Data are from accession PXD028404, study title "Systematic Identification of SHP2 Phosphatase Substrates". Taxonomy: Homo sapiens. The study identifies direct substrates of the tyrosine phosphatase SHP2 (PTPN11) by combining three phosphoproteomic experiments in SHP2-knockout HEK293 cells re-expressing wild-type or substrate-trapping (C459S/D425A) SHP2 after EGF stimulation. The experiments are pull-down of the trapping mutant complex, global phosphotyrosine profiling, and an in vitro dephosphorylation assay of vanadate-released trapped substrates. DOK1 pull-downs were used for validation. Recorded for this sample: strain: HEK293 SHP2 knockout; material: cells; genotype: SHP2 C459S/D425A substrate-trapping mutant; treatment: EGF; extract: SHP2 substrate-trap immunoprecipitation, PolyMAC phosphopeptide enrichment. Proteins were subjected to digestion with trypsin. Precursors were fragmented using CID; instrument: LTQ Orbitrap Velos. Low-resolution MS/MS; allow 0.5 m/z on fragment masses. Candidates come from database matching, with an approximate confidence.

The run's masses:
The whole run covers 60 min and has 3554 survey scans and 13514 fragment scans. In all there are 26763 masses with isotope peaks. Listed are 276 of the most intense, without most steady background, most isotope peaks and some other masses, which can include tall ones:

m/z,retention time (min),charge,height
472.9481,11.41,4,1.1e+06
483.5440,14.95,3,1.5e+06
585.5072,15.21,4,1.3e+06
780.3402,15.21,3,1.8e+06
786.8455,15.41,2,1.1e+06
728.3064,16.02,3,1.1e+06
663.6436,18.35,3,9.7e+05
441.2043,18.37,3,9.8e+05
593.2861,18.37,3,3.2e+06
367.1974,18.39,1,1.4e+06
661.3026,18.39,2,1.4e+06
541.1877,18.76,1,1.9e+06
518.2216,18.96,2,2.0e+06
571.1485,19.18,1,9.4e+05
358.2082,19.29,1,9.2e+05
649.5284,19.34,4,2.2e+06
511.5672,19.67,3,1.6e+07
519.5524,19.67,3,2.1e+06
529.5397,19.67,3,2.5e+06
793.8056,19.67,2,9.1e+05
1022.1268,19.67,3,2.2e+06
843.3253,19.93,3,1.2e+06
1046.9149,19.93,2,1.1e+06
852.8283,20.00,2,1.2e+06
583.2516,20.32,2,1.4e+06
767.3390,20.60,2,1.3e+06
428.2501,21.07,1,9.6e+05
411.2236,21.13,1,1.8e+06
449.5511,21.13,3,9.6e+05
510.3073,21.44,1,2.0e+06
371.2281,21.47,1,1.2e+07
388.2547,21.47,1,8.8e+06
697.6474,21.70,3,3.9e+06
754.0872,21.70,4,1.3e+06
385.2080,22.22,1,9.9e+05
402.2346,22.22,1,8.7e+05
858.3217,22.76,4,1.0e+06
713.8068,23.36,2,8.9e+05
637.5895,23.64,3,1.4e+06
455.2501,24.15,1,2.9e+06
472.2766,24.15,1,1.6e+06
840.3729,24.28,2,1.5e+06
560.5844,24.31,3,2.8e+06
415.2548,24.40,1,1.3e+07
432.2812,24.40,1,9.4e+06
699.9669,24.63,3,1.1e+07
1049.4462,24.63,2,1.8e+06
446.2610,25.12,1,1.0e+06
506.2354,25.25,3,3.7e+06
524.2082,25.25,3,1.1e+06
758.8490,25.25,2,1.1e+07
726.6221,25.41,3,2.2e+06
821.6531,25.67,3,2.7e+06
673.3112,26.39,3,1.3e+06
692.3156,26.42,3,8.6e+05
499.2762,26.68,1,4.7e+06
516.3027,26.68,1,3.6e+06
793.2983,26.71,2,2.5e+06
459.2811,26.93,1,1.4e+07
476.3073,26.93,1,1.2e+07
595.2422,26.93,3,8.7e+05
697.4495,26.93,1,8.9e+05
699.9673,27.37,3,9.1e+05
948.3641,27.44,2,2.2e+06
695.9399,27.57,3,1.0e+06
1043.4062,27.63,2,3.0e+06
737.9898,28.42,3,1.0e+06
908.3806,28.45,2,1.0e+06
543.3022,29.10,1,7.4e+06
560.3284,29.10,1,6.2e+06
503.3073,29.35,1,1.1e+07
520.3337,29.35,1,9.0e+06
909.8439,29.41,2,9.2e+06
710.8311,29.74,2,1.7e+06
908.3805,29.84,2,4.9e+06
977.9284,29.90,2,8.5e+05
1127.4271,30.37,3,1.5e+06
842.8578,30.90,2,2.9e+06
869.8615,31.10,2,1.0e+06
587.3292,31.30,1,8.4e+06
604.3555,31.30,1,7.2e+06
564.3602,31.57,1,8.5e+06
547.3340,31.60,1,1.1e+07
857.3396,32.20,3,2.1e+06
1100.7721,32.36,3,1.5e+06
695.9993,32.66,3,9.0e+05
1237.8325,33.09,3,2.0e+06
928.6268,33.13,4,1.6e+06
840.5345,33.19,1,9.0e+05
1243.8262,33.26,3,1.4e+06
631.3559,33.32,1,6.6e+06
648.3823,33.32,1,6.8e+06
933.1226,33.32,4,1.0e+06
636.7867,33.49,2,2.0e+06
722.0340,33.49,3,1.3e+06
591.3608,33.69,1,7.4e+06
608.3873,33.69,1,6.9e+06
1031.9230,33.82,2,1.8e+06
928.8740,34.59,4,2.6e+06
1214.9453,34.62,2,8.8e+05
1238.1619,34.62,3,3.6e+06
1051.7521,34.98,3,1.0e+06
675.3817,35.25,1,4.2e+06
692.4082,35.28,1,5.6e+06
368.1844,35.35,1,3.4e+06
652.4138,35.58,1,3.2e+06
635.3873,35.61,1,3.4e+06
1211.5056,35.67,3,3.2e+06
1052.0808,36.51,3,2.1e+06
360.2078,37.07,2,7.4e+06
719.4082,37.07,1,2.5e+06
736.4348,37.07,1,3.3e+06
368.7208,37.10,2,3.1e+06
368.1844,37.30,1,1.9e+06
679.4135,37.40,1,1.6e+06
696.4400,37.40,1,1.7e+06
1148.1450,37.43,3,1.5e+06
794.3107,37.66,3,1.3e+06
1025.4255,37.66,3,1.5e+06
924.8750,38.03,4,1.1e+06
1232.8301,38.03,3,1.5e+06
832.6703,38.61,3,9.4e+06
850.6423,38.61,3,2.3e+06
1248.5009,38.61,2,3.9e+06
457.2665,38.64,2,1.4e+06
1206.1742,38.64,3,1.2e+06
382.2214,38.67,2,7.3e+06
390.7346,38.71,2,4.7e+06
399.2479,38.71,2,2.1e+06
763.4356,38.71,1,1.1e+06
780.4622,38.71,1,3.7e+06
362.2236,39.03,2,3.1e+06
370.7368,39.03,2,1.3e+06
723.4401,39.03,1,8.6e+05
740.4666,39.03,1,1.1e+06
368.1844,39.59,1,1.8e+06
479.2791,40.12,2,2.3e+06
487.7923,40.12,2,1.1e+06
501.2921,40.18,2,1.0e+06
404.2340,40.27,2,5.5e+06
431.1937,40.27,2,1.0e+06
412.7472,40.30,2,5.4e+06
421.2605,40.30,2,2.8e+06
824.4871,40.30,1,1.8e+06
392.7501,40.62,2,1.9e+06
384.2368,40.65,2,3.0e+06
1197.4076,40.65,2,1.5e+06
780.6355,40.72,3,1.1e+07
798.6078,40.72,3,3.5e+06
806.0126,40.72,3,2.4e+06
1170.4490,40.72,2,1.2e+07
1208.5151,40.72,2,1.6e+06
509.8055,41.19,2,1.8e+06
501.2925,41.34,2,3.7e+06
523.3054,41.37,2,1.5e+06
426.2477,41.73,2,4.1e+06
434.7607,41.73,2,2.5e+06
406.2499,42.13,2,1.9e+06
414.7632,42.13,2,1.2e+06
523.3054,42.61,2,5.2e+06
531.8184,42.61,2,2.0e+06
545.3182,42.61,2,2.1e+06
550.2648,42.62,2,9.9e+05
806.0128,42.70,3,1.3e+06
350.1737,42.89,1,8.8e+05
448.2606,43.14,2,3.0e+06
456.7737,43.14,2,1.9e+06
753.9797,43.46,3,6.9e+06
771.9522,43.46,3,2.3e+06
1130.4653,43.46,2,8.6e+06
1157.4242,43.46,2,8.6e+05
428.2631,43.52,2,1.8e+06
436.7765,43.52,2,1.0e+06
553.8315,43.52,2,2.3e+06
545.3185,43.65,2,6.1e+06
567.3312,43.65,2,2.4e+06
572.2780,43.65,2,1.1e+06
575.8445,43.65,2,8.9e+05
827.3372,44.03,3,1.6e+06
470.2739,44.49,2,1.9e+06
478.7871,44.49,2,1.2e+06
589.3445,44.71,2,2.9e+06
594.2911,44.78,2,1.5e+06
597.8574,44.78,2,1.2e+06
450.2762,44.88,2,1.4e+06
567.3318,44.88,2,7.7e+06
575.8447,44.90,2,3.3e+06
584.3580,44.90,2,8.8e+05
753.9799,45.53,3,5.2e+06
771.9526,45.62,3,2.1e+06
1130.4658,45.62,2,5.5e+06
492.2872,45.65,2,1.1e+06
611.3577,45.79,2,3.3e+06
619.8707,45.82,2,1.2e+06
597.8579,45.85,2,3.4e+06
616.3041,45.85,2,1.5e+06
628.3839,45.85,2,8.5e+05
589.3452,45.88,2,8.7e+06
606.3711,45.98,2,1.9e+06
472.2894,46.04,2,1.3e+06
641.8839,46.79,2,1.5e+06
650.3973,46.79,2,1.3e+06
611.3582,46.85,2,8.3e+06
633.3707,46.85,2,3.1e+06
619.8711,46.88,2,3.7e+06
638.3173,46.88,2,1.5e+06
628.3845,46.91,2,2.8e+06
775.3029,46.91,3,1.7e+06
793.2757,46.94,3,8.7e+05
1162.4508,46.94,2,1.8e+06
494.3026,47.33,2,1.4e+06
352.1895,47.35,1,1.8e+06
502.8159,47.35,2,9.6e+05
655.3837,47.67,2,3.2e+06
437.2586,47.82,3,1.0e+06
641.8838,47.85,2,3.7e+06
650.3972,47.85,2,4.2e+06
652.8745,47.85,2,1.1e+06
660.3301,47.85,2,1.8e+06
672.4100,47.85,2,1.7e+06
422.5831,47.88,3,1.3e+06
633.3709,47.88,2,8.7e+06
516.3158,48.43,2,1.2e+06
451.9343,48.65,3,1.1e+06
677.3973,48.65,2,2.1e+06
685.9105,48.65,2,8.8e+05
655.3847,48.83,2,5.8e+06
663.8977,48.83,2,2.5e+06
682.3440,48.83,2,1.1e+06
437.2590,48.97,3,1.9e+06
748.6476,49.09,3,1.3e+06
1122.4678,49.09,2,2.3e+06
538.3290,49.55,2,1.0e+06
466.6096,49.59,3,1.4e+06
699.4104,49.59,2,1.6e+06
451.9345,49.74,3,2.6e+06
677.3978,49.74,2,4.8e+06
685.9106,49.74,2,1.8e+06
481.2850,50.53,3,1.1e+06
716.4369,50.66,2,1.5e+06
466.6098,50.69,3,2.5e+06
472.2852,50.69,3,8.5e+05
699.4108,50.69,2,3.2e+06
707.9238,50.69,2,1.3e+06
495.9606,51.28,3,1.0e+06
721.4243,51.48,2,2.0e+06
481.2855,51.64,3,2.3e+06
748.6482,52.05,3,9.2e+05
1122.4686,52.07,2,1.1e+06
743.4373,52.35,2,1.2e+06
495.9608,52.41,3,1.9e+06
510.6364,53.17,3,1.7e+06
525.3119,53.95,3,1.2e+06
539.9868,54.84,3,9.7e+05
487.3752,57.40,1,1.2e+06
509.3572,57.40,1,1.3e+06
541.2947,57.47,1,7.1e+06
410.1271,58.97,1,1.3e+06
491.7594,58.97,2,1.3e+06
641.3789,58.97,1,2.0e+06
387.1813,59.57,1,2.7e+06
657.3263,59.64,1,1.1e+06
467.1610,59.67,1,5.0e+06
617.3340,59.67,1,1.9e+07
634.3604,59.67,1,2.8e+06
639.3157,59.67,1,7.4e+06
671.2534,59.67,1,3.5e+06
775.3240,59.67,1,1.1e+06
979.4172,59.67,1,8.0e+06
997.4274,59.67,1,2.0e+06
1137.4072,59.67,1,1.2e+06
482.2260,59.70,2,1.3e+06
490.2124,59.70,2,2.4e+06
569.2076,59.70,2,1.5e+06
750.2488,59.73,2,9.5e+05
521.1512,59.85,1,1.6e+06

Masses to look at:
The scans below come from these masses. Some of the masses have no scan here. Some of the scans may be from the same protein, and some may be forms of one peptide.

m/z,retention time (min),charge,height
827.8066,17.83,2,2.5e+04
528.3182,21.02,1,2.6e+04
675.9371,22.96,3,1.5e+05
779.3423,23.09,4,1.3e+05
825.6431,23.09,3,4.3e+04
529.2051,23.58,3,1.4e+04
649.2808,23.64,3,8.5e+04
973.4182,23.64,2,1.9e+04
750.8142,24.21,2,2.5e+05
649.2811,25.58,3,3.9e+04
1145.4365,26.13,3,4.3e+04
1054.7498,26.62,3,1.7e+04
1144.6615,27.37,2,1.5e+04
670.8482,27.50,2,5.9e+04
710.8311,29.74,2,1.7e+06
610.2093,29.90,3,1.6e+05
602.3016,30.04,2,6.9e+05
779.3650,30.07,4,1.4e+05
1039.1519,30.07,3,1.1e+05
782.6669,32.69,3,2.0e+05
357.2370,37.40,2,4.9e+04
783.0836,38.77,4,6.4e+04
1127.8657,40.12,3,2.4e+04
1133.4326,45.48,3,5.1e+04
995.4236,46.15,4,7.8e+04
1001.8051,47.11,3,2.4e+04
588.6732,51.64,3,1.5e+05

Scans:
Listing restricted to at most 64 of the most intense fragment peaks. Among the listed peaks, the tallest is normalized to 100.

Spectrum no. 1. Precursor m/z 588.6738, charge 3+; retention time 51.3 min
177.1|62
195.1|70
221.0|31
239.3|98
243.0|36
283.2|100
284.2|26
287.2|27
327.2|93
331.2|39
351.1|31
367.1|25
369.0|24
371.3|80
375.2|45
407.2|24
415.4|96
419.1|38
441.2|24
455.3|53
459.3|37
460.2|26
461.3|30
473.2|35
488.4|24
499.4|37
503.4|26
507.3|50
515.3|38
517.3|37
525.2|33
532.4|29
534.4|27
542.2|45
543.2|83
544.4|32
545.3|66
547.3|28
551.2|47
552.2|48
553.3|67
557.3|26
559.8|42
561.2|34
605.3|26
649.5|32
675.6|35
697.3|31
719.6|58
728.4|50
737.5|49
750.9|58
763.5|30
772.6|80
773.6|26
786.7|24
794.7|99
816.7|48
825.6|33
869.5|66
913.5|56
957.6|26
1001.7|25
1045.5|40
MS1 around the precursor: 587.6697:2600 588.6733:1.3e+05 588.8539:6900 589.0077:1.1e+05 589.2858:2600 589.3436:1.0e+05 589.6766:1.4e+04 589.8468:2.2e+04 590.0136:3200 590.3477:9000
Plausible peptides: none found

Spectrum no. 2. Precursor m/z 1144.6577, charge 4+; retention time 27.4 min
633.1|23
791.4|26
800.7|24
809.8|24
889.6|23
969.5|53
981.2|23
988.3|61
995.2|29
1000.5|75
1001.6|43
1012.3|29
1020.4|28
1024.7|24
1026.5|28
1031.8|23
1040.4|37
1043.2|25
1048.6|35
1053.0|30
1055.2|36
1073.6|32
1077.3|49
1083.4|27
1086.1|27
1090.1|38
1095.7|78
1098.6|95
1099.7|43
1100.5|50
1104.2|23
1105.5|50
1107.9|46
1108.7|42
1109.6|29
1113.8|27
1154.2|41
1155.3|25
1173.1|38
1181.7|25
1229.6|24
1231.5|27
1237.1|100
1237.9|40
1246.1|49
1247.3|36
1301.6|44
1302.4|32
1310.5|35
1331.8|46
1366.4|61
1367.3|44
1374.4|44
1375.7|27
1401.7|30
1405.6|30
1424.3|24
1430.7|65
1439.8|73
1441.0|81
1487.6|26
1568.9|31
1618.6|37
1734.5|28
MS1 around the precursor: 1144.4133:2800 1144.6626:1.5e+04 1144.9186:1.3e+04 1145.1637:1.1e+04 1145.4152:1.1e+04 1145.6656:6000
Plausible peptides:
#1 SAAGS(+79.97)EKEEEPEDEEEEEEEEEY(+79.97)DEEEEEEDDDRPPK via the M+1 peak, probability 0.45
#2 S(+79.97)AAGSEKEEEPEDEEEEEEEEEY(+79.97)DEEEEEEDDDRPPK via the M+1 peak, probability 0.40
Protein: Transcription elongation factor SPT5 (SUPT5H, O00267)
Marked peaks (top candidate):
y9: 1100.5
y10: 1229.6
y12: 1487.6
y18(2+): 1181.7
y20(2+): 1310.5
y24(2+): 1568.9
y31(3+): 1331.8
b9: 969.5
b10: 1098.6
b18(2+): 1043.2
b19(2+): 1107.9
b10-H3PO4: 1000.5
b15-H3PO4(2+): 800.7
y19(2+) or y29(3+): 1246.1
y22(2+) or b13: 1439.8
b10-H3PO4 iso1: 1001.6
b10 iso1: 1099.7

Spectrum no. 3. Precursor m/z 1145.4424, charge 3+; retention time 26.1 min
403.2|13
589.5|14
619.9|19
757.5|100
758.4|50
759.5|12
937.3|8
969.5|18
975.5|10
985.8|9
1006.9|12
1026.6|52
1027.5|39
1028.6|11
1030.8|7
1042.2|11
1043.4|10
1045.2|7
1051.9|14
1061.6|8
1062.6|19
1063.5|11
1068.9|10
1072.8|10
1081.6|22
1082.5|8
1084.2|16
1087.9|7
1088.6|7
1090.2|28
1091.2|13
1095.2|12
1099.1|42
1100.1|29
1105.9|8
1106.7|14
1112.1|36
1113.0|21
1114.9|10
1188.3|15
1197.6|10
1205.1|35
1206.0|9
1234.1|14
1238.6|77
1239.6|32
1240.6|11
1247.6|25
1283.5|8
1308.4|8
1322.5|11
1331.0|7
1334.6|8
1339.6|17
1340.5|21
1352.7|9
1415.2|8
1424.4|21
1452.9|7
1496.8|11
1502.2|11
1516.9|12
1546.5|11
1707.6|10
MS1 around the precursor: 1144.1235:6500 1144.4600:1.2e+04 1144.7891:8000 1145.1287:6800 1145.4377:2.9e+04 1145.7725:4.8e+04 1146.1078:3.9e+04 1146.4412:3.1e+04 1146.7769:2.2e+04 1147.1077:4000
Plausible peptides:
#1 GQPGPNHEEDADSY(+79.97)ENM(+15.99)DNPDGPDPAWGGGGR, probability 0.75
#2 GQPGPNHEEDADS(+79.97)YENM(+15.99)DNPDGPDPAWGGGGR, probability 0.15
Protein: B-lymphocyte antigen CD19 (CD19, P15391)
Marked peaks (top candidate):
y5: 403.2
y6: 589.5
y8: 757.5
y10: 969.5
y11: 1026.6
y13: 1238.6
y13(2+): 619.9
y14: 1352.7
y29(3+): 1051.9
b10: 1061.6
b12: 1247.6
b19(2+): 1099.1
b21(2+): 1205.1
b24(2+): 1339.6
b27(2+): 1516.9
b17-H2O(2+): 975.5
b19-H2O(2+): 1090.2
b18(2+) or y19-H2O(2+): 1042.2
y8 iso1: 758.4
y11 iso1: 1027.5
y13 iso1: 1239.6

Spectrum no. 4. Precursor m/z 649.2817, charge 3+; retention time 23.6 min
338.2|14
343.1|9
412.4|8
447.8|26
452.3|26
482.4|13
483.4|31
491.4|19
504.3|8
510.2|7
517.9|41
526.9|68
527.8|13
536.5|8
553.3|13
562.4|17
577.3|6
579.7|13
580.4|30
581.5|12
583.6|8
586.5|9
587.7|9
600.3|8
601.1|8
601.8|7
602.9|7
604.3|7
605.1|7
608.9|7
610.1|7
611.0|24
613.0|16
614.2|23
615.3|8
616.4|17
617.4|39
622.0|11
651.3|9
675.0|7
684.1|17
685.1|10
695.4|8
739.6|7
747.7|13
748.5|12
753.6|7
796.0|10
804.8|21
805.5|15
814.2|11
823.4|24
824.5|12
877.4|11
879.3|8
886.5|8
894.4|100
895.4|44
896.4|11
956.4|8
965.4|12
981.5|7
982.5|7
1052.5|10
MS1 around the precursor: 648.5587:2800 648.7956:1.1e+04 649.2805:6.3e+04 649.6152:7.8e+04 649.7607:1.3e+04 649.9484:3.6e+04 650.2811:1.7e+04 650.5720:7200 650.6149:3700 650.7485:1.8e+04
Plausible peptides:
#1 YRPYDGAASAY(+79.97)AQNYR, probability 0.95
Protein: Protein transport protein Sec16A (SEC16A, O15027)
Marked peaks:
y2: 338.2
y3: 452.3
y5: 651.3
y6: 894.4
y7: 965.4
y7(2+): 483.4
y14(2+): 814.2
b5: 695.4
b7: 823.4
b7(2+): 412.4
b9: 981.5
b9(2+): 491.4
b13(2+): 747.7
b15(2+): 886.5
y11-H2O(2+): 617.4
b9-H2O(2+): 482.4
b14-H2O(2+): 796.0
b8(2+) or y6(2+): 447.8
b10-H2O(2+) or y8-H2O(2+): 517.9
y8(2+) or b10(2+): 526.9
y4 or b4: 580.4
y12(2+) or b12(2+): 684.1
y8 or b10: 1052.5
b7 iso1: 824.5
y6 iso1: 895.4

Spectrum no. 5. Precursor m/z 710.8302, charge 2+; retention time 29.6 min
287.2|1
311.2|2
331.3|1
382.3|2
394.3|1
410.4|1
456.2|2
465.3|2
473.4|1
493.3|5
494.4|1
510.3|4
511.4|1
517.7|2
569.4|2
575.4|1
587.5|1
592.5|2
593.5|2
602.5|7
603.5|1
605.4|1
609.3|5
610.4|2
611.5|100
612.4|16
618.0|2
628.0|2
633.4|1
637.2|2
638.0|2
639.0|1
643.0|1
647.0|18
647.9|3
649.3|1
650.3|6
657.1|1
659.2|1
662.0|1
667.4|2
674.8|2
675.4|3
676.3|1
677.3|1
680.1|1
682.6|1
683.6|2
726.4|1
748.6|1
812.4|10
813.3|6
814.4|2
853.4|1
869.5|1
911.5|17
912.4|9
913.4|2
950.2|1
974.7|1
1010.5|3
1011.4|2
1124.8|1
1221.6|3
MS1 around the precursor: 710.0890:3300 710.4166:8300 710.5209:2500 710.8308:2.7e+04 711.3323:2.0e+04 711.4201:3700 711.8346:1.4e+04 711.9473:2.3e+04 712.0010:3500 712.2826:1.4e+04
Plausible peptides:
#1 GAAPNVVYTYT(+79.97)GK, probability 0.45
#2 GAAPNVVYT(+79.97)YTGK, probability 0.30
#3 GAAPNVVY(+79.97)TYTGK, probability 0.15
#4 GAAPNVVYTY(+79.97)TGK, probability 0.10
Protein: Cleavage and polyadenylation specificity factor subunit 6 (CPSF6, Q16630)
Marked peaks (top candidate):
y6: 812.4
y7: 911.5
y8: 1010.5
y10: 1221.6
y10(2+): 611.5
y11(2+): 647.0
b6: 510.3
b7: 609.3
y3-H3PO4: 287.2
b6-NH3: 493.3
b6-NH3 iso1: 494.4
b6 iso1: 511.4
b7 iso1: 610.4
y8 iso1: 1011.4

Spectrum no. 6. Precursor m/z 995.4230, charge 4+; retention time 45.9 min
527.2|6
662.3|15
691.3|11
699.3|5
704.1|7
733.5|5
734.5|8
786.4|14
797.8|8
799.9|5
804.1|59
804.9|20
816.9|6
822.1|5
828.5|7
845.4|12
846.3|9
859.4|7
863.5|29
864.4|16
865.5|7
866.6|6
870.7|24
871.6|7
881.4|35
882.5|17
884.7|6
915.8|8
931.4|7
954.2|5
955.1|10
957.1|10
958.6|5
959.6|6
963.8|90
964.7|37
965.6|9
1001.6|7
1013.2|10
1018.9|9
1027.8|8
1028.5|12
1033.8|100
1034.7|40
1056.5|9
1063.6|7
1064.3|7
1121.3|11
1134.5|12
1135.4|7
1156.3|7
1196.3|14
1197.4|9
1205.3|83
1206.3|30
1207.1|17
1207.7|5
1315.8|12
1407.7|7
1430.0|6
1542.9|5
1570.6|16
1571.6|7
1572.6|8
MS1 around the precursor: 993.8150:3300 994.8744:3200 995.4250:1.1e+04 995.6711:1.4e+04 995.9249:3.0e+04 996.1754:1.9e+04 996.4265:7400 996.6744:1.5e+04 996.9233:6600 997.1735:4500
Plausible peptides:
#1 SNFSSGPGFPEY(+79.97)GYPADTVWPAM(+15.99)EQVSSRPTS(+79.97)PEK, probability 0.50
#2 SNFSSGPGFPEYGY(+79.97)PADTVWPAM(+15.99)EQVSSRPTS(+79.97)PEK, probability 0.10
#3 SNFSSGPGFPEY(+79.97)GYPADTVWPAM(+15.99)EQVSS(+79.97)RPTSPEK, probability 0.10
#4 SNFSSGPGFPEY(+79.97)GYPADTVWPAM(+15.99)EQVS(+79.97)SRPTSPEK, probability 0.05
Protein: Protein transport protein Sec16A (SEC16A, O15027), if the peptide is right
Marked peaks (top candidate):
y15(2+): 870.7
y17(2+): 1013.2
y18(2+): 1063.6
y19(2+): 1121.3
y21(2+): 1205.3
y21(3+): 804.1
y26(3+): 1033.8
b8: 734.5
b9: 881.4
b14: 1570.6
b9-H2O: 863.5
y16(2+) or y17-H3PO4(2+): 963.8
b9-H2O iso1: 864.4
b9 iso1: 882.5

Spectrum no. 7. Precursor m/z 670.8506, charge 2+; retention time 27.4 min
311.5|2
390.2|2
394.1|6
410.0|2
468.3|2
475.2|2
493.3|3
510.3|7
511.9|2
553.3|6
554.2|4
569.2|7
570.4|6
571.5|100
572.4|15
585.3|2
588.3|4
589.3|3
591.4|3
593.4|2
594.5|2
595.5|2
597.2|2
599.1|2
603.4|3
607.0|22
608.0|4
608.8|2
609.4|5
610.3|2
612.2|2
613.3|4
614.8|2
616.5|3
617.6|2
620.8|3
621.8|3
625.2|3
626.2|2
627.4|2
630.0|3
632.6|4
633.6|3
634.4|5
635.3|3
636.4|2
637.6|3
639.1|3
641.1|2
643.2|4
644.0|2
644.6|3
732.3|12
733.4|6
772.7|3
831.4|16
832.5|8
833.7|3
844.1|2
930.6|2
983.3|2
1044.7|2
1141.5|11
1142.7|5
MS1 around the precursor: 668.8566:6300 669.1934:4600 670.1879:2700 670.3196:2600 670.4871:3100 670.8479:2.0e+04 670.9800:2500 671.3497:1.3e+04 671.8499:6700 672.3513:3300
Plausible peptides:
#1 GAAPNVVYTYTGK, probability 0.99
Protein: Cleavage and polyadenylation specificity factor subunit 6 (CPSF6, Q16630)
Marked peaks:
y5: 569.2
y6: 732.3
y7: 831.4
y8: 930.6
y10: 1141.5
y10(2+): 571.5
y11(2+): 607.0
b6: 510.3
b7: 609.4
b5-NH3: 394.1
b6-NH3: 493.3
b7-H2O: 591.4
b7 iso1: 610.3
y6 iso1: 733.4
y7 iso1: 832.5
y10 iso1: 1142.7

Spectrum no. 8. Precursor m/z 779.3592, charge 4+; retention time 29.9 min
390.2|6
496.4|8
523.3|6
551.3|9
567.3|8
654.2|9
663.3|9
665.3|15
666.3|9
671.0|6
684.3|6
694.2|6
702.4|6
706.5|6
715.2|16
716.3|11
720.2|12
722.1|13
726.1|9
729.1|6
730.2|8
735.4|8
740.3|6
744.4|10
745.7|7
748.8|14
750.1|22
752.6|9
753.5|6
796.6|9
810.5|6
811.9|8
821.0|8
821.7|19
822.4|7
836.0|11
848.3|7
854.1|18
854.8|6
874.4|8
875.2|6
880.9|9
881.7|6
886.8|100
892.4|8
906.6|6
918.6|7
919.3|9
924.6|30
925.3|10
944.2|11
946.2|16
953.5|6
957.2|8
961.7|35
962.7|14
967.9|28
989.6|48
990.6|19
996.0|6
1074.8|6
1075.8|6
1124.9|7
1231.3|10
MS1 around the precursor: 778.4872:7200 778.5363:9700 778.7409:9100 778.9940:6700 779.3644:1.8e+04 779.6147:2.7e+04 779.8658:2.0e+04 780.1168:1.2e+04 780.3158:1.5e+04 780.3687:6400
Plausible peptides:
#1 TLENPVNVY(+79.97)NPSHSDSLASQQSVASHPR, probability 0.60
#2 T(+79.97)LENPVNVYNPSHSDSLASQQSVASHPR, probability 0.25
Protein: Protein transport protein Sec16A (SEC16A, O15027)
Marked peaks (top candidate):
y4: 496.4
y5: 567.3
y16(2+): 854.1
y18(2+): 946.2
y22(2+): 1231.3
y24(3+): 886.8
y25(3+): 924.6
b6: 654.2
b15(2+): 874.4
y7-H2O: 735.4
y26-H2O(3+): 961.7

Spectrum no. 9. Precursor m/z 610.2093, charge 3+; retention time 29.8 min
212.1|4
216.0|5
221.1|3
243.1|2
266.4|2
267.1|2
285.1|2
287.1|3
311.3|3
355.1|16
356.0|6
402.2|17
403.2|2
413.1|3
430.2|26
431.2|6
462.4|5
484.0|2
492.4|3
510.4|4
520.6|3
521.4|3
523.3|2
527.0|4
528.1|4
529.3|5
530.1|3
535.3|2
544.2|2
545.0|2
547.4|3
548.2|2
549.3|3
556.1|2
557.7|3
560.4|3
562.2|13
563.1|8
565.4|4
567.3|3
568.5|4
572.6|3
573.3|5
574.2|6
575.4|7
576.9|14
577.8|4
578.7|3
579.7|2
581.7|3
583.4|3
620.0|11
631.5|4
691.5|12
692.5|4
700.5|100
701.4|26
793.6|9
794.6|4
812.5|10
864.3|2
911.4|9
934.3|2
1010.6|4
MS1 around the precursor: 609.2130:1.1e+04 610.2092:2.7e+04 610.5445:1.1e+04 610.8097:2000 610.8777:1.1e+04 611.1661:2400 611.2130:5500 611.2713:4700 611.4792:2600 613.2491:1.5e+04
Plausible peptides:
#1 Y[+79.9663]WC[+58.0055]DAEY[+79.9663]DAYRR, probability 0.70
#2 Y[+79.9663]WC[+58.0055]DAEYDAY[+79.9663]RR, probability 0.20
Protein: Protein transport protein Sec16A (SEC16A, O15027)
Marked peaks (top candidate):
y4: 565.4
y6(2+): 462.4
y8(2+): 562.2
y9(2+): 620.0
y10(2+): 700.5
y11(2+): 793.6
b2: 430.2
y10-H2O(2+): 691.5
a1: 216.0
a2: 402.2
b2 iso1: 431.2

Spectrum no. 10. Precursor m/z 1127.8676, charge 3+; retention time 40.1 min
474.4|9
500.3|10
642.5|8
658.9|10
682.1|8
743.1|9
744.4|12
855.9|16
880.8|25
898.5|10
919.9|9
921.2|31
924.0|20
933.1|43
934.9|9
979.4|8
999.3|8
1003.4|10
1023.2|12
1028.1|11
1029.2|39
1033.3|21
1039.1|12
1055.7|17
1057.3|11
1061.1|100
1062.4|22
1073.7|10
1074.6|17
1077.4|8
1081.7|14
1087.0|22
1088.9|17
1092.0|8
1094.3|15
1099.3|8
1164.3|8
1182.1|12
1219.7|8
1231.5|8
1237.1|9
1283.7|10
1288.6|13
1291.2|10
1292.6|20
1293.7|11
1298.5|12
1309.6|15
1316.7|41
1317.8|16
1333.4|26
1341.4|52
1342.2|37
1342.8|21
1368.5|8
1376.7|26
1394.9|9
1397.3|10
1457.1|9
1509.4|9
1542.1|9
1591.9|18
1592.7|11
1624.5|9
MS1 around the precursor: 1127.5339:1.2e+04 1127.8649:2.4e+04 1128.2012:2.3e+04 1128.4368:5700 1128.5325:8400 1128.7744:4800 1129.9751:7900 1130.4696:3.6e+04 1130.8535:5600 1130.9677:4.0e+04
Plausible peptides:
#1 TVPDSEAPPGWDRADSGPTQPPLSLS(+79.97)PAPETK via the M+1 peak, probability 0.65
#2 TVPDSEAPPGWDRADSGPTQPPLS(+79.97)LSPAPETK via the M+1 peak, probability 0.25
Protein: Protein transport protein Sec16A (SEC16A, O15027)
Marked peaks (top candidate):
y4: 474.4
y6: 642.5
y11: 1219.7
y12: 1316.7
y12(2+): 658.9
y24(2+): 1292.6
y25(2+): 1341.4
y26(2+): 1376.7
y30(3+): 1061.1
b5: 500.3
b20(2+): 1033.3
b21(2+): 1081.7
y21-H3PO4(2+): 1073.7
y29(2+) or y30-H3PO4(2+): 1542.1
y12 iso1: 1317.8

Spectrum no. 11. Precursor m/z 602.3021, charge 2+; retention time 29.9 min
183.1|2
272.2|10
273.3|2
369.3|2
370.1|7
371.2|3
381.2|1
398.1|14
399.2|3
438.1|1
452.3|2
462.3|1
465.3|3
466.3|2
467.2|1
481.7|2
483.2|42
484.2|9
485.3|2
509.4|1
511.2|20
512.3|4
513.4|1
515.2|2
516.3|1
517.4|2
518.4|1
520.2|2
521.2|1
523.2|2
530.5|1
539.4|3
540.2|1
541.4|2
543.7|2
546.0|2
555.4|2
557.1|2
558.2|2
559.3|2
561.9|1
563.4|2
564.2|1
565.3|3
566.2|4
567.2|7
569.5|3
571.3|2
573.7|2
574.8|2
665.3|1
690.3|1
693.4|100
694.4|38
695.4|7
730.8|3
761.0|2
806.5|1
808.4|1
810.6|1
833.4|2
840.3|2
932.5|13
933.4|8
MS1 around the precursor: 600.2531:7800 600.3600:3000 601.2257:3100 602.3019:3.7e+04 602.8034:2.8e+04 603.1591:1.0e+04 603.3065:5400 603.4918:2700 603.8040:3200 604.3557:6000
Plausible peptides:
#1 Y(+79.97)GPLPGPAVPR, probability 0.98
Protein: Protein transport protein Sec16A (SEC16A, O15027)
Marked peaks:
y2: 272.2
y3: 371.2
y5: 539.4
y7: 693.4
y9(2+): 452.3
b3: 398.1
b4: 511.2
b9: 932.5
a3: 370.1
a4: 483.2
b3 iso1: 399.2
b4 iso1: 512.3
y5 iso1: 540.2
y7 iso1: 694.4
b9 iso1: 933.4

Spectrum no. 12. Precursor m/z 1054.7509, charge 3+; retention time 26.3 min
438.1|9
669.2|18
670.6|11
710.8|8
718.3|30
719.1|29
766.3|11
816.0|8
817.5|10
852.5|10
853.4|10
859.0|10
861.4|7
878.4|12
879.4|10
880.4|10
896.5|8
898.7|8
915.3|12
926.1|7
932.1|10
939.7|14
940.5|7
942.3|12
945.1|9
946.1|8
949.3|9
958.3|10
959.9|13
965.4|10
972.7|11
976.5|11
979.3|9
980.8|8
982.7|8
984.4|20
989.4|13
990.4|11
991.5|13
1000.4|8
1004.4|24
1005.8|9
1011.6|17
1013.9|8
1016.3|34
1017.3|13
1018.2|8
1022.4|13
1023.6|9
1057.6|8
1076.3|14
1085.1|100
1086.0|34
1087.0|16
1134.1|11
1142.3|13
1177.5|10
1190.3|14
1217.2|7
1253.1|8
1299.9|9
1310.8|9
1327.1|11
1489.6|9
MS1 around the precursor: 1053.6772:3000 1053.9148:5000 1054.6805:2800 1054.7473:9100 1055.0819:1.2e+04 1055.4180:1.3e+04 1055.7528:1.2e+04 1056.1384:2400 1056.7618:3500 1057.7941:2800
Plausible peptides: no peptide assigned

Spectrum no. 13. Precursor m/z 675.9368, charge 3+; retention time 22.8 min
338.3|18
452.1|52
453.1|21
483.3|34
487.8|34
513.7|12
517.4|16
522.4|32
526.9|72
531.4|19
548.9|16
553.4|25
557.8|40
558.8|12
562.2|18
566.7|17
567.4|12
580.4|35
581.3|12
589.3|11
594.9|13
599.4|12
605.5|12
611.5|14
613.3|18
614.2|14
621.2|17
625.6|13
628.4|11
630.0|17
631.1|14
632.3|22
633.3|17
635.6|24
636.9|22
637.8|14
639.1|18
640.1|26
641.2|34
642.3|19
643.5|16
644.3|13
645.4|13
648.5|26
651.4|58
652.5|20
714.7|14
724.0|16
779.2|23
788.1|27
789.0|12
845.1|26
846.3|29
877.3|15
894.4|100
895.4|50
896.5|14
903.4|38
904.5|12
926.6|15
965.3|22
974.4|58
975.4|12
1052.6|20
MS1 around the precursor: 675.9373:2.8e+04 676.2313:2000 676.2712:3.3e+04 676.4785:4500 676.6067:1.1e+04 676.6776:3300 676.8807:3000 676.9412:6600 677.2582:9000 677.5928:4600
Against scan 4, the neutral mass is about 79.97 Da heavier. Recurring here: scan 4's y2, y5, y6, y7 and y7(2+). Shifted by that mass, divided by the ion's charge: that scan's b7 to 903.4, b9(2+) to 531.4, b13(2+) to 788.1, b15(2+) to 926.6.
Plausible peptides:
#1 YRPY(+79.97)DGAASAY(+79.97)AQNYR, probability 0.55
#2 Y(+79.97)RPYDGAASAY(+79.97)AQNYR, probability 0.45
Protein: Protein transport protein Sec16A (SEC16A, O15027)
Marked peaks (top candidate):
y2: 338.3
y4: 580.4
y5: 651.4
y6: 894.4
y7: 965.3
y7(2+): 483.3
y8(2+): 526.9
b7: 903.4
b8: 974.4
b8(2+): 487.8
b9(2+): 531.4
b10(2+): 566.7
b12(2+): 724.0
b13(2+): 788.1
b15(2+): 926.6
y6-NH3: 877.3
b9-H2O(2+): 522.4
b10-H2O(2+): 557.8
a4: 632.3
y3 or b7(2+): 452.1
y9(2+) or y4-H2O: 562.2
b14(2+) or y14-H2O(2+): 845.1
y4 iso1: 581.3
y5 iso1: 652.5
y6 iso1: 895.4
b7 iso1: 904.5
b8 iso1: 975.4

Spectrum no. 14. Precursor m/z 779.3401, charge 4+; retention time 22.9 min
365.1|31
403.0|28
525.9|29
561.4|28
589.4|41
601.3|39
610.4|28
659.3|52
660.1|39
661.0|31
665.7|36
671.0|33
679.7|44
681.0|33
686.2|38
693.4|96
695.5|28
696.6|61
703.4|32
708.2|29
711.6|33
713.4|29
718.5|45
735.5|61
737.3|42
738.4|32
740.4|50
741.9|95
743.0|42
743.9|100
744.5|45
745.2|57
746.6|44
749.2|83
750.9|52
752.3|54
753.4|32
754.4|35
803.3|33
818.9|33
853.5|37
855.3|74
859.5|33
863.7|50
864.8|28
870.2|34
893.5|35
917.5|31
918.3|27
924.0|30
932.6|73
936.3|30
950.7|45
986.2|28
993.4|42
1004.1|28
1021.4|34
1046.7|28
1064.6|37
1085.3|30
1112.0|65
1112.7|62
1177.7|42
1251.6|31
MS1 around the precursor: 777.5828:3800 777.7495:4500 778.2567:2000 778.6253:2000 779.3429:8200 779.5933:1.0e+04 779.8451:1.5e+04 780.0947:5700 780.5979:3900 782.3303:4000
Plausible peptides:
#1 HGAVC[+58.0055]HTGAPDATLHTVHPDSVSSSY[+79.9663]SSR, probability 0.35
Protein: Protein transport protein Sec16A (SEC16A, O15027), if the peptide is right
Marked peaks:
y7: 853.5
y11: 1251.6
y20(2+): 1112.0
y20(3+): 741.9
y28(3+): 993.4
b4: 365.1
b14(2+): 695.5
b18(2+): 932.6

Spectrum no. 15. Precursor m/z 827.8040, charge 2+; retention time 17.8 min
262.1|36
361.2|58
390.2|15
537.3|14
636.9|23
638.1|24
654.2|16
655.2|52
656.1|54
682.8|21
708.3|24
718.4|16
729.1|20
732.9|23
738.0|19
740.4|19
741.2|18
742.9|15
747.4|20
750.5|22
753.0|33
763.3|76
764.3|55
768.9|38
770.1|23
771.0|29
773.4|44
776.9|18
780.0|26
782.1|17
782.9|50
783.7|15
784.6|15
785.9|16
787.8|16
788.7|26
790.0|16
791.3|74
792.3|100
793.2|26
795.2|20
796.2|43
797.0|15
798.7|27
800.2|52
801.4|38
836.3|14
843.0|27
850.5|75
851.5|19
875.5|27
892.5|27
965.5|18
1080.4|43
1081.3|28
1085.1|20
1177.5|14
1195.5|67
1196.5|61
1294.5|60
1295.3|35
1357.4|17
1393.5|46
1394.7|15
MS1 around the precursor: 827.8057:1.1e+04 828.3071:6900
Plausible peptides:
#1 NM(+15.99)VVDDDSPEM(+15.99)Y(+79.97)K, probability 0.99
Protein: Nexilin (NEXN, Q0ZGT2)
Marked peaks:
y2: 390.2
y3: 537.3
y5: 763.3
y6: 850.5
y7: 965.5
y8: 1080.4
y9: 1195.5
y10: 1294.5
y11: 1393.5
y12(2+): 771.0
b2: 262.1
b3: 361.2
b8: 892.5
y6 iso1: 851.5
y8 iso1: 1081.3
y9 iso1: 1196.5
y10 iso1: 1295.3
y11 iso1: 1394.7

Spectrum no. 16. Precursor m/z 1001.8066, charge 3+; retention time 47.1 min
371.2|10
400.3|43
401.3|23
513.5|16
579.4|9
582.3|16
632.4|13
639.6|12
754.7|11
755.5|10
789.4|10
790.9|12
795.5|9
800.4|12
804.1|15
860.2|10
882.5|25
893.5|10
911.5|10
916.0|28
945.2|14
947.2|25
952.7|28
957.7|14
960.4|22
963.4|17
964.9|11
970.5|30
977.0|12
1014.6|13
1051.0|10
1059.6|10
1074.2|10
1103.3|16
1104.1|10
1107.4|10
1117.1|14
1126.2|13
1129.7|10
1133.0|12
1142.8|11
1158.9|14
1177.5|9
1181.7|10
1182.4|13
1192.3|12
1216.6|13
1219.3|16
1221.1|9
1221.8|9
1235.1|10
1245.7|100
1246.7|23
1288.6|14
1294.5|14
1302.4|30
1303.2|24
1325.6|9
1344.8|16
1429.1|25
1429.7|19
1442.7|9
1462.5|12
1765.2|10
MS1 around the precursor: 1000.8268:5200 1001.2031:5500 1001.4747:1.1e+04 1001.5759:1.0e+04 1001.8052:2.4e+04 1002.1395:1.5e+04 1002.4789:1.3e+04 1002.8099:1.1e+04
Plausible peptides:
#1 SSVGETVY(+79.97)GGSDELSDDITQQQLLPGVK via the M+1 peak, probability 0.50
#2 S(+79.97)SVGETVYGGSDELSDDITQQQLLPGVK via the M+1 peak, probability 0.20
#3 SS(+79.97)VGETVYGGSDELSDDITQQQLLPGVK via the M+1 peak, probability 0.10
#4 SSVGET(+79.97)VYGGSDELSDDITQQQLLPGVK via the M+1 peak, probability 0.05
Protein: Transcription elongation factor SPT5 (SUPT5H, O00267)
Marked peaks (top candidate):
y4: 400.3
y5: 513.5
y7: 754.7
y8: 882.5
y22(2+): 1221.8
b9: 960.4
b23(2+): 1245.7
b24(2+): 1302.4
b27(2+): 1429.1
a7: 632.4

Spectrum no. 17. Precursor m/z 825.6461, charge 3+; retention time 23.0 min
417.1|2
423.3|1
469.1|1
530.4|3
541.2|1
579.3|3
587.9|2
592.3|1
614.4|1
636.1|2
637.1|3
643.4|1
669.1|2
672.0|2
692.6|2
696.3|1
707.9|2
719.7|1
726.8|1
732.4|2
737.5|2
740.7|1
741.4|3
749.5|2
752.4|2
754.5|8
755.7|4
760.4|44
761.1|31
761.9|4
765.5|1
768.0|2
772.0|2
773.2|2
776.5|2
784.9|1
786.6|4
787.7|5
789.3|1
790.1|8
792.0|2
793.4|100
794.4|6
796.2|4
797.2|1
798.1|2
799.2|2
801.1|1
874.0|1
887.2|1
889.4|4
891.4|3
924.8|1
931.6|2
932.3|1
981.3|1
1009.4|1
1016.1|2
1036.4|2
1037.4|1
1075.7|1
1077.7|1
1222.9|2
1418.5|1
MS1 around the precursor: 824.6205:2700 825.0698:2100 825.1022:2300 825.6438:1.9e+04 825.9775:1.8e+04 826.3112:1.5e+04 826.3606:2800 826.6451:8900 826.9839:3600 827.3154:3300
Plausible peptides:
#1 RIAC[+58.0055]EEEFS[+79.9663]DS[+79.9663]EEEGEGGRK, probability 0.90
Protein: Histone deacetylase 1 (HDAC1, Q13547)
Marked peaks:
y10(2+): 579.3
y11(2+): 637.1
b6: 760.4
b7: 889.4
b8: 1036.4
y10-H3PO4(2+): 530.4
precursor-H3PO4(3+): 793.4
b8 iso1: 1037.4

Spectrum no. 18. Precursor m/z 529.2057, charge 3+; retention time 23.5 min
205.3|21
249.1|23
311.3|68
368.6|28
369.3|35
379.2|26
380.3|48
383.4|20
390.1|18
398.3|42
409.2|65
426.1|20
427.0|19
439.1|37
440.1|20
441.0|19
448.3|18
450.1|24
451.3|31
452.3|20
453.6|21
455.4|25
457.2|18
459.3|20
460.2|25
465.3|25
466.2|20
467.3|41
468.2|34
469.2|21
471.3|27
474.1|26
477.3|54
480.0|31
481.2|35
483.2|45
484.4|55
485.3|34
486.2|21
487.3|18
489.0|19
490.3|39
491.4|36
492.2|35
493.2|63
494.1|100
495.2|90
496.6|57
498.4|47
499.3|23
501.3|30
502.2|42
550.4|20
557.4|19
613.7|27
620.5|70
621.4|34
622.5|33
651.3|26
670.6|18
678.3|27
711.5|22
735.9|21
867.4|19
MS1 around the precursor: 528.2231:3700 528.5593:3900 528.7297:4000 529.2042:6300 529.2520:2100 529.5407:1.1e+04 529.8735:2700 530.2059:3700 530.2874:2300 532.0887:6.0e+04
Plausible peptides:
#1 FTGS(+79.97)FDDDPDPHR, probability 0.70
#2 FT(+79.97)GSFDDDPDPHR, probability 0.30
Protein: Protein transport protein Sec16A (SEC16A, O15027)
Marked peaks (top candidate):
y3: 409.2
y3(2+): 205.3
y9(2+): 557.4
b2: 249.1
b8(2+): 483.2
b8-H3PO4: 867.4
b6(2+) or y6(2+): 368.6
b7(2+) or y7(2+): 426.1
y11-H3PO4(2+) or b5: 620.5
precursor-H3PO4(3+): 496.6

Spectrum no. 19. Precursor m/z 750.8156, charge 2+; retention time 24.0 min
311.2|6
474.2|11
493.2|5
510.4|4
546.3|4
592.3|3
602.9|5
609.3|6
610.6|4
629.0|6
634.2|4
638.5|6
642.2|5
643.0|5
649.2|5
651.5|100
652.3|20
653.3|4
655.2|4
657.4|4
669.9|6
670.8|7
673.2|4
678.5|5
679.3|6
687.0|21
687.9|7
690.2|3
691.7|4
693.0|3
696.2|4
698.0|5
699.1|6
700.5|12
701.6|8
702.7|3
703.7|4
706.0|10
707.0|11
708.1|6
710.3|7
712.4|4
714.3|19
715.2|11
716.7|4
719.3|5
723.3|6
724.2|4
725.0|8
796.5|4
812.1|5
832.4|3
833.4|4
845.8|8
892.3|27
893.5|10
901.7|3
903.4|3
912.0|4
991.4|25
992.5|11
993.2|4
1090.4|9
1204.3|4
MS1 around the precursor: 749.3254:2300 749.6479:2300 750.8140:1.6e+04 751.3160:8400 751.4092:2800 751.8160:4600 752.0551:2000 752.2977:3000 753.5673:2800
Plausible peptides:
#1 GAAPNVVY(+79.97)TYT(+79.97)GK, probability 0.35
#2 GAAPNVVY(+79.97)T(+79.97)YTGK, probability 0.30
#3 GAAPNVVY(+79.97)TY(+79.97)TGK, probability 0.20
#4 GAAPNVVYT(+79.97)Y(+79.97)TGK, probability 0.05
Protein: Cleavage and polyadenylation specificity factor subunit 6 (CPSF6, Q16630)
Marked peaks (top candidate):
y5: 649.2
y6: 892.3
y7: 991.4
y8: 1090.4
y10(2+): 651.5
y11(2+): 687.0
b6: 510.4
b7: 609.3
b6-NH3: 493.2
b7-NH3: 592.3

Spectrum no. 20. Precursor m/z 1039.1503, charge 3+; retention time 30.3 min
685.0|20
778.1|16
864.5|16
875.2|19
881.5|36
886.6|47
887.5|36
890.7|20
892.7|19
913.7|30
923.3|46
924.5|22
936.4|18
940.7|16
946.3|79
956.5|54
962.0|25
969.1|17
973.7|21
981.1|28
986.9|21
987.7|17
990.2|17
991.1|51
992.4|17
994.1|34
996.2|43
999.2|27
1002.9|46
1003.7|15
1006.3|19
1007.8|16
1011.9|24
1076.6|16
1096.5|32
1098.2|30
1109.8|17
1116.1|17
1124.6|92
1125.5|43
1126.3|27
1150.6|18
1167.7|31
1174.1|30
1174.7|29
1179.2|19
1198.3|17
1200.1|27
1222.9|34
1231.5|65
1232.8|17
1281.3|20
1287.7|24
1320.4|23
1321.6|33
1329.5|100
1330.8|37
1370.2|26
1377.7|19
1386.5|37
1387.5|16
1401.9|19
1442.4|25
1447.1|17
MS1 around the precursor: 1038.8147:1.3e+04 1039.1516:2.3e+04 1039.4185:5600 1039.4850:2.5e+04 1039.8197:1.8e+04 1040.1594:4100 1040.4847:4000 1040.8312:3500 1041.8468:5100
Plausible peptides:
#1 TLENPVN(+0.98)VY(+79.97)NPSHSDSLASQQSVASHPR, probability 0.70
#2 TLENPVNVY(+79.97)NPSHSDSLASQQSVASHPR via the M+1 peak, probability 0.10
#3 TLEN(+0.98)PVNVY(+79.97)NPSHSDSLASQQSVASHPR, probability 0.05
Protein: Protein transport protein Sec16A (SEC16A, O15027)
Marked peaks (top candidate):
y8: 881.5
y10: 1096.5
y11: 1167.7
y18(2+): 946.3
y19(2+): 1002.9
y20(2+): 1124.6
y21(2+): 1174.1
y22(2+): 1231.5
y23(2+): 1281.3
y24(2+): 1329.5
y25(2+): 1386.5
b15(2+): 875.2
y8-NH3: 864.5
y11-NH3: 1150.6

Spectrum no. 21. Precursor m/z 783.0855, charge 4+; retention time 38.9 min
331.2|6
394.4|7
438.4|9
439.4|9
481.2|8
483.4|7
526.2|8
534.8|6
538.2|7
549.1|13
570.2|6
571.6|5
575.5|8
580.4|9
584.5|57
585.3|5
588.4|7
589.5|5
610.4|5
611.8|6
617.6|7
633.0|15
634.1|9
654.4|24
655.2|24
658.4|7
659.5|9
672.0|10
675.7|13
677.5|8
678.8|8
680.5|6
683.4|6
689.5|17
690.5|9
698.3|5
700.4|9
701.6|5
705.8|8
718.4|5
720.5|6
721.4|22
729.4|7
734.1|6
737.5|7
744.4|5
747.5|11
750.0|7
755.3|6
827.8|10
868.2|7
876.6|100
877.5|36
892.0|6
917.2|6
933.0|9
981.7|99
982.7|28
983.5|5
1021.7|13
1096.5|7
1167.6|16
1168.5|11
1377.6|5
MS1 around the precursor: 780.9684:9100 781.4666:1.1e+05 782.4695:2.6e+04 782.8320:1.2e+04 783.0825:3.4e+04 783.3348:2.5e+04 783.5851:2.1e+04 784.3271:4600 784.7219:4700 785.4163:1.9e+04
Plausible peptides:
#1 SHNVAAGSY(+79.97)EAPLPPGSFHGDFAY(+79.97)GTYR via the M+1 peak, probability 0.40
#2 SHNVAAGSY(+79.97)EAPLPPGSFHGDFAYGTY(+79.97)R via the M+1 peak, probability 0.20
#3 SHNVAAGSY(+79.97)EAPLPPGS(+79.97)FHGDFAYGTYR via the M+1 peak, probability 0.20
Protein: Protein transport protein Sec16A (SEC16A, O15027), if the peptide is right
Marked peaks (top candidate):
y3: 439.4
y14(2+): 827.8
y15(2+): 876.6
y16(2+): 933.0
y17(2+): 981.7
b4: 438.4
b6: 580.4
b10: 1096.5
b10(2+): 549.1
b11: 1167.6
b11(2+): 584.5
b12(2+): 633.0
b13: 1377.6
b13(2+): 689.5
y5-H2O or y19(3+): 721.4
b11 iso1: 1168.5

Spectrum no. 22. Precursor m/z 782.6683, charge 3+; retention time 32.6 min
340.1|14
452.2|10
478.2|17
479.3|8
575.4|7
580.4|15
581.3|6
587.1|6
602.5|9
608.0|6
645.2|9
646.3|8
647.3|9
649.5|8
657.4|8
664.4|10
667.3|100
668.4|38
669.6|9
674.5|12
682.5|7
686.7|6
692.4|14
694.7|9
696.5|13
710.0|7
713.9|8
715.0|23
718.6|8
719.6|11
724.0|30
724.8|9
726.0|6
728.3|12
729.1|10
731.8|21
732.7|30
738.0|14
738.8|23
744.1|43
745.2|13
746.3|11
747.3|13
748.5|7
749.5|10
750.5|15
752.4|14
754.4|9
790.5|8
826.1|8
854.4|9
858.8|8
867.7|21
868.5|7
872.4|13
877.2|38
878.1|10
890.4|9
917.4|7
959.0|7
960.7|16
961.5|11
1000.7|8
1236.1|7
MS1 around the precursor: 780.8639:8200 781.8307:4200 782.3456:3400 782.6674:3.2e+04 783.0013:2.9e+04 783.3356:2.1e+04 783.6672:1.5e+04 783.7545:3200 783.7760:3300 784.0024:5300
Plausible peptides:
#1 (-17.03)-QIDSS(+79.97)PVGGETDETTVSQNYR, probability 0.70
#2 (-17.03)-QIDS(+79.97)SPVGGETDETTVSQNYR, probability 0.25
Protein: Protein transport protein Sec16A (SEC16A, O15027)
Marked peaks (top candidate):
y3: 452.2
y4: 580.4
y5: 667.3
y7: 867.7
y11(2+): 657.4
y16(2+): 877.2
y17(2+): 960.7
b3: 340.1
b7: 790.5
b7-H3PO4: 692.4
b8-H3PO4 or y6-NH3: 749.5
y4 iso1: 581.3
y5 iso1: 668.4

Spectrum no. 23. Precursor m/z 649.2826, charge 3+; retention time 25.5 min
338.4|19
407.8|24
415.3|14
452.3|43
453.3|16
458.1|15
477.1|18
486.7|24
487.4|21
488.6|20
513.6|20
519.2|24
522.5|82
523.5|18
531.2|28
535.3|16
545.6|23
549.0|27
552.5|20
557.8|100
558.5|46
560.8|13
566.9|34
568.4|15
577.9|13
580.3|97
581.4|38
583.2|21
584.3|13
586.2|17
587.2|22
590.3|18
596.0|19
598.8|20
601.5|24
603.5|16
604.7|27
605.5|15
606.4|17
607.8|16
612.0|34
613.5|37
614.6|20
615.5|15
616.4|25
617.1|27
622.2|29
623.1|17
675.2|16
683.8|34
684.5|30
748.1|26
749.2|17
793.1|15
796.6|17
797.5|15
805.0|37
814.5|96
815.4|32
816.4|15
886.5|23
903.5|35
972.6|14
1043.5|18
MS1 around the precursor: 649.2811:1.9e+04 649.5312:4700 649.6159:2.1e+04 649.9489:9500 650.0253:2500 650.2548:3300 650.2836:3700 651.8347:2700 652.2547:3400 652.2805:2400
The same precursor as scan 4, but 2 min later. A modification may sit on another residue here, which would move the fragments between the two sites. Recurring here: scan 4's b13(2+), y2 and y3.
Plausible peptides:
#1 Y(+79.97)RPYDGAASAYAQNYR, probability 0.65
#2 YRPY(+79.97)DGAASAYAQNYR, probability 0.35
Protein: Protein transport protein Sec16A (SEC16A, O15027)
Marked peaks (top candidate):
y2: 338.4
y3: 452.3
y4: 580.3
y6: 814.5
y8: 972.6
y9: 1043.5
y9(2+): 522.5
y10(2+): 557.8
b7: 903.5
b9(2+): 531.2
b10(2+): 566.9
b12(2+): 683.8
b13(2+): 748.1
b14(2+): 805.0
b15(2+) or b7-NH3: 886.5
y3 iso1: 453.3
y4 iso1: 581.4
y6 iso1: 815.4

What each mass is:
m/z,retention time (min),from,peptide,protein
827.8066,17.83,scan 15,NM(+15.99)VVDDDSPEM(+15.99)Y(+79.97)K,NEXN
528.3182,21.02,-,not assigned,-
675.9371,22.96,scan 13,YRPY(+79.97)DGAASAY(+79.97)AQNYR (site uncertain),SEC16A
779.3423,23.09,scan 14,HGAVC[+58.0055]HTGAPDATLHTVHPDSVSSSY[+79.9663]SSR (only a guess),"SEC16A, if the peptide is right"
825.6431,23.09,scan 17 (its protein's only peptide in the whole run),RIAC[+58.0055]EEEFS[+79.9663]DS[+79.9663]EEEGEGGRK,HDAC1 (rests on one peptide)
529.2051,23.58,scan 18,FTGS(+79.97)FDDDPDPHR (site uncertain),SEC16A
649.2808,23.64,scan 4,YRPYDGAASAY(+79.97)AQNYR,SEC16A
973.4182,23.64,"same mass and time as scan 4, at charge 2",YRPYDGAASAY(+79.97)AQNYR,SEC16A
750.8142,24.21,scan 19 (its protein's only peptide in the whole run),GAAPNVVY(+79.97)TYT(+79.97)GK (site uncertain),CPSF6 (rests on one peptide)
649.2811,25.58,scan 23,Y(+79.97)RPYDGAASAYAQNYR (site uncertain),SEC16A
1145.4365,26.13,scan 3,GQPGPNHEEDADSY(+79.97)ENM(+15.99)DNPDGPDPAWGGGGR (site uncertain),CD19
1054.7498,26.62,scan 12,not assigned,-
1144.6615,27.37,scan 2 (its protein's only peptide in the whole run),SAAGS(+79.97)EKEEEPEDEEEEEEEEEY(+79.97)DEEEEEEDDDRPPK via the M+1 peak (site uncertain),SUPT5H (rests on one peptide)
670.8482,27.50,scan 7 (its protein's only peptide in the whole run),GAAPNVVYTYTGK,CPSF6 (rests on one peptide)
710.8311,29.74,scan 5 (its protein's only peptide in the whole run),GAAPNVVYTYT(+79.97)GK (site uncertain),CPSF6 (rests on one peptide)
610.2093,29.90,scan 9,Y[+79.9663]WC[+58.0055]DAEY[+79.9663]DAYRR (site uncertain),SEC16A
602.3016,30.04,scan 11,Y(+79.97)GPLPGPAVPR,SEC16A
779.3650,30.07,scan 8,TLENPVNVY(+79.97)NPSHSDSLASQQSVASHPR (site uncertain),SEC16A
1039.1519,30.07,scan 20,TLENPVN(+0.98)VY(+79.97)NPSHSDSLASQQSVASHPR (uncertain),SEC16A
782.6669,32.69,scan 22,(-17.03)-QIDSS(+79.97)PVGGETDETTVSQNYR (site uncertain),SEC16A
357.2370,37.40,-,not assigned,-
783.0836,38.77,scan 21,SHNVAAGSY(+79.97)EAPLPPGSFHGDFAY(+79.97)GTYR via the M+1 peak (only a guess),"SEC16A, if the peptide is right"
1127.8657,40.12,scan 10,TVPDSEAPPGWDRADSGPTQPPLSLS(+79.97)PAPETK via the M+1 peak (site uncertain),SEC16A
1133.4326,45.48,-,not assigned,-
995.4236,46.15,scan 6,SNFSSGPGFPEY(+79.97)GYPADTVWPAM(+15.99)EQVSSRPTS(+79.97)PEK (only a guess),"SEC16A, if the peptide is right"
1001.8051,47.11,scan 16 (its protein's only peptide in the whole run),SSVGETVY(+79.97)GGSDELSDDITQQQLLPGVK via the M+1 peak (site uncertain),SUPT5H (rests on one peptide)
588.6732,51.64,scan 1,"likely an ethoxylated polymer, one of a series with steps of C2H4O",-

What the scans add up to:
- Scans 2 and 16: 2 peptides of Transcription elongation factor SPT5 (SUPT5H, O00267). These scans cover residues 32-68 and 148-175 of its 1087 residues.
- Scans 4, 8, 9, 10, 11, 13, 18, 20, 22 and 23: 7 peptides of Protein transport protein Sec16A (SEC16A, O15027). These scans cover residues 489-499, 565-585, 1001-1028, 1199-1214, 1291-1302, 1324-1336 and 2058-2089 of its 2357 residues. Scans 6, 14 and 21 may belong here too.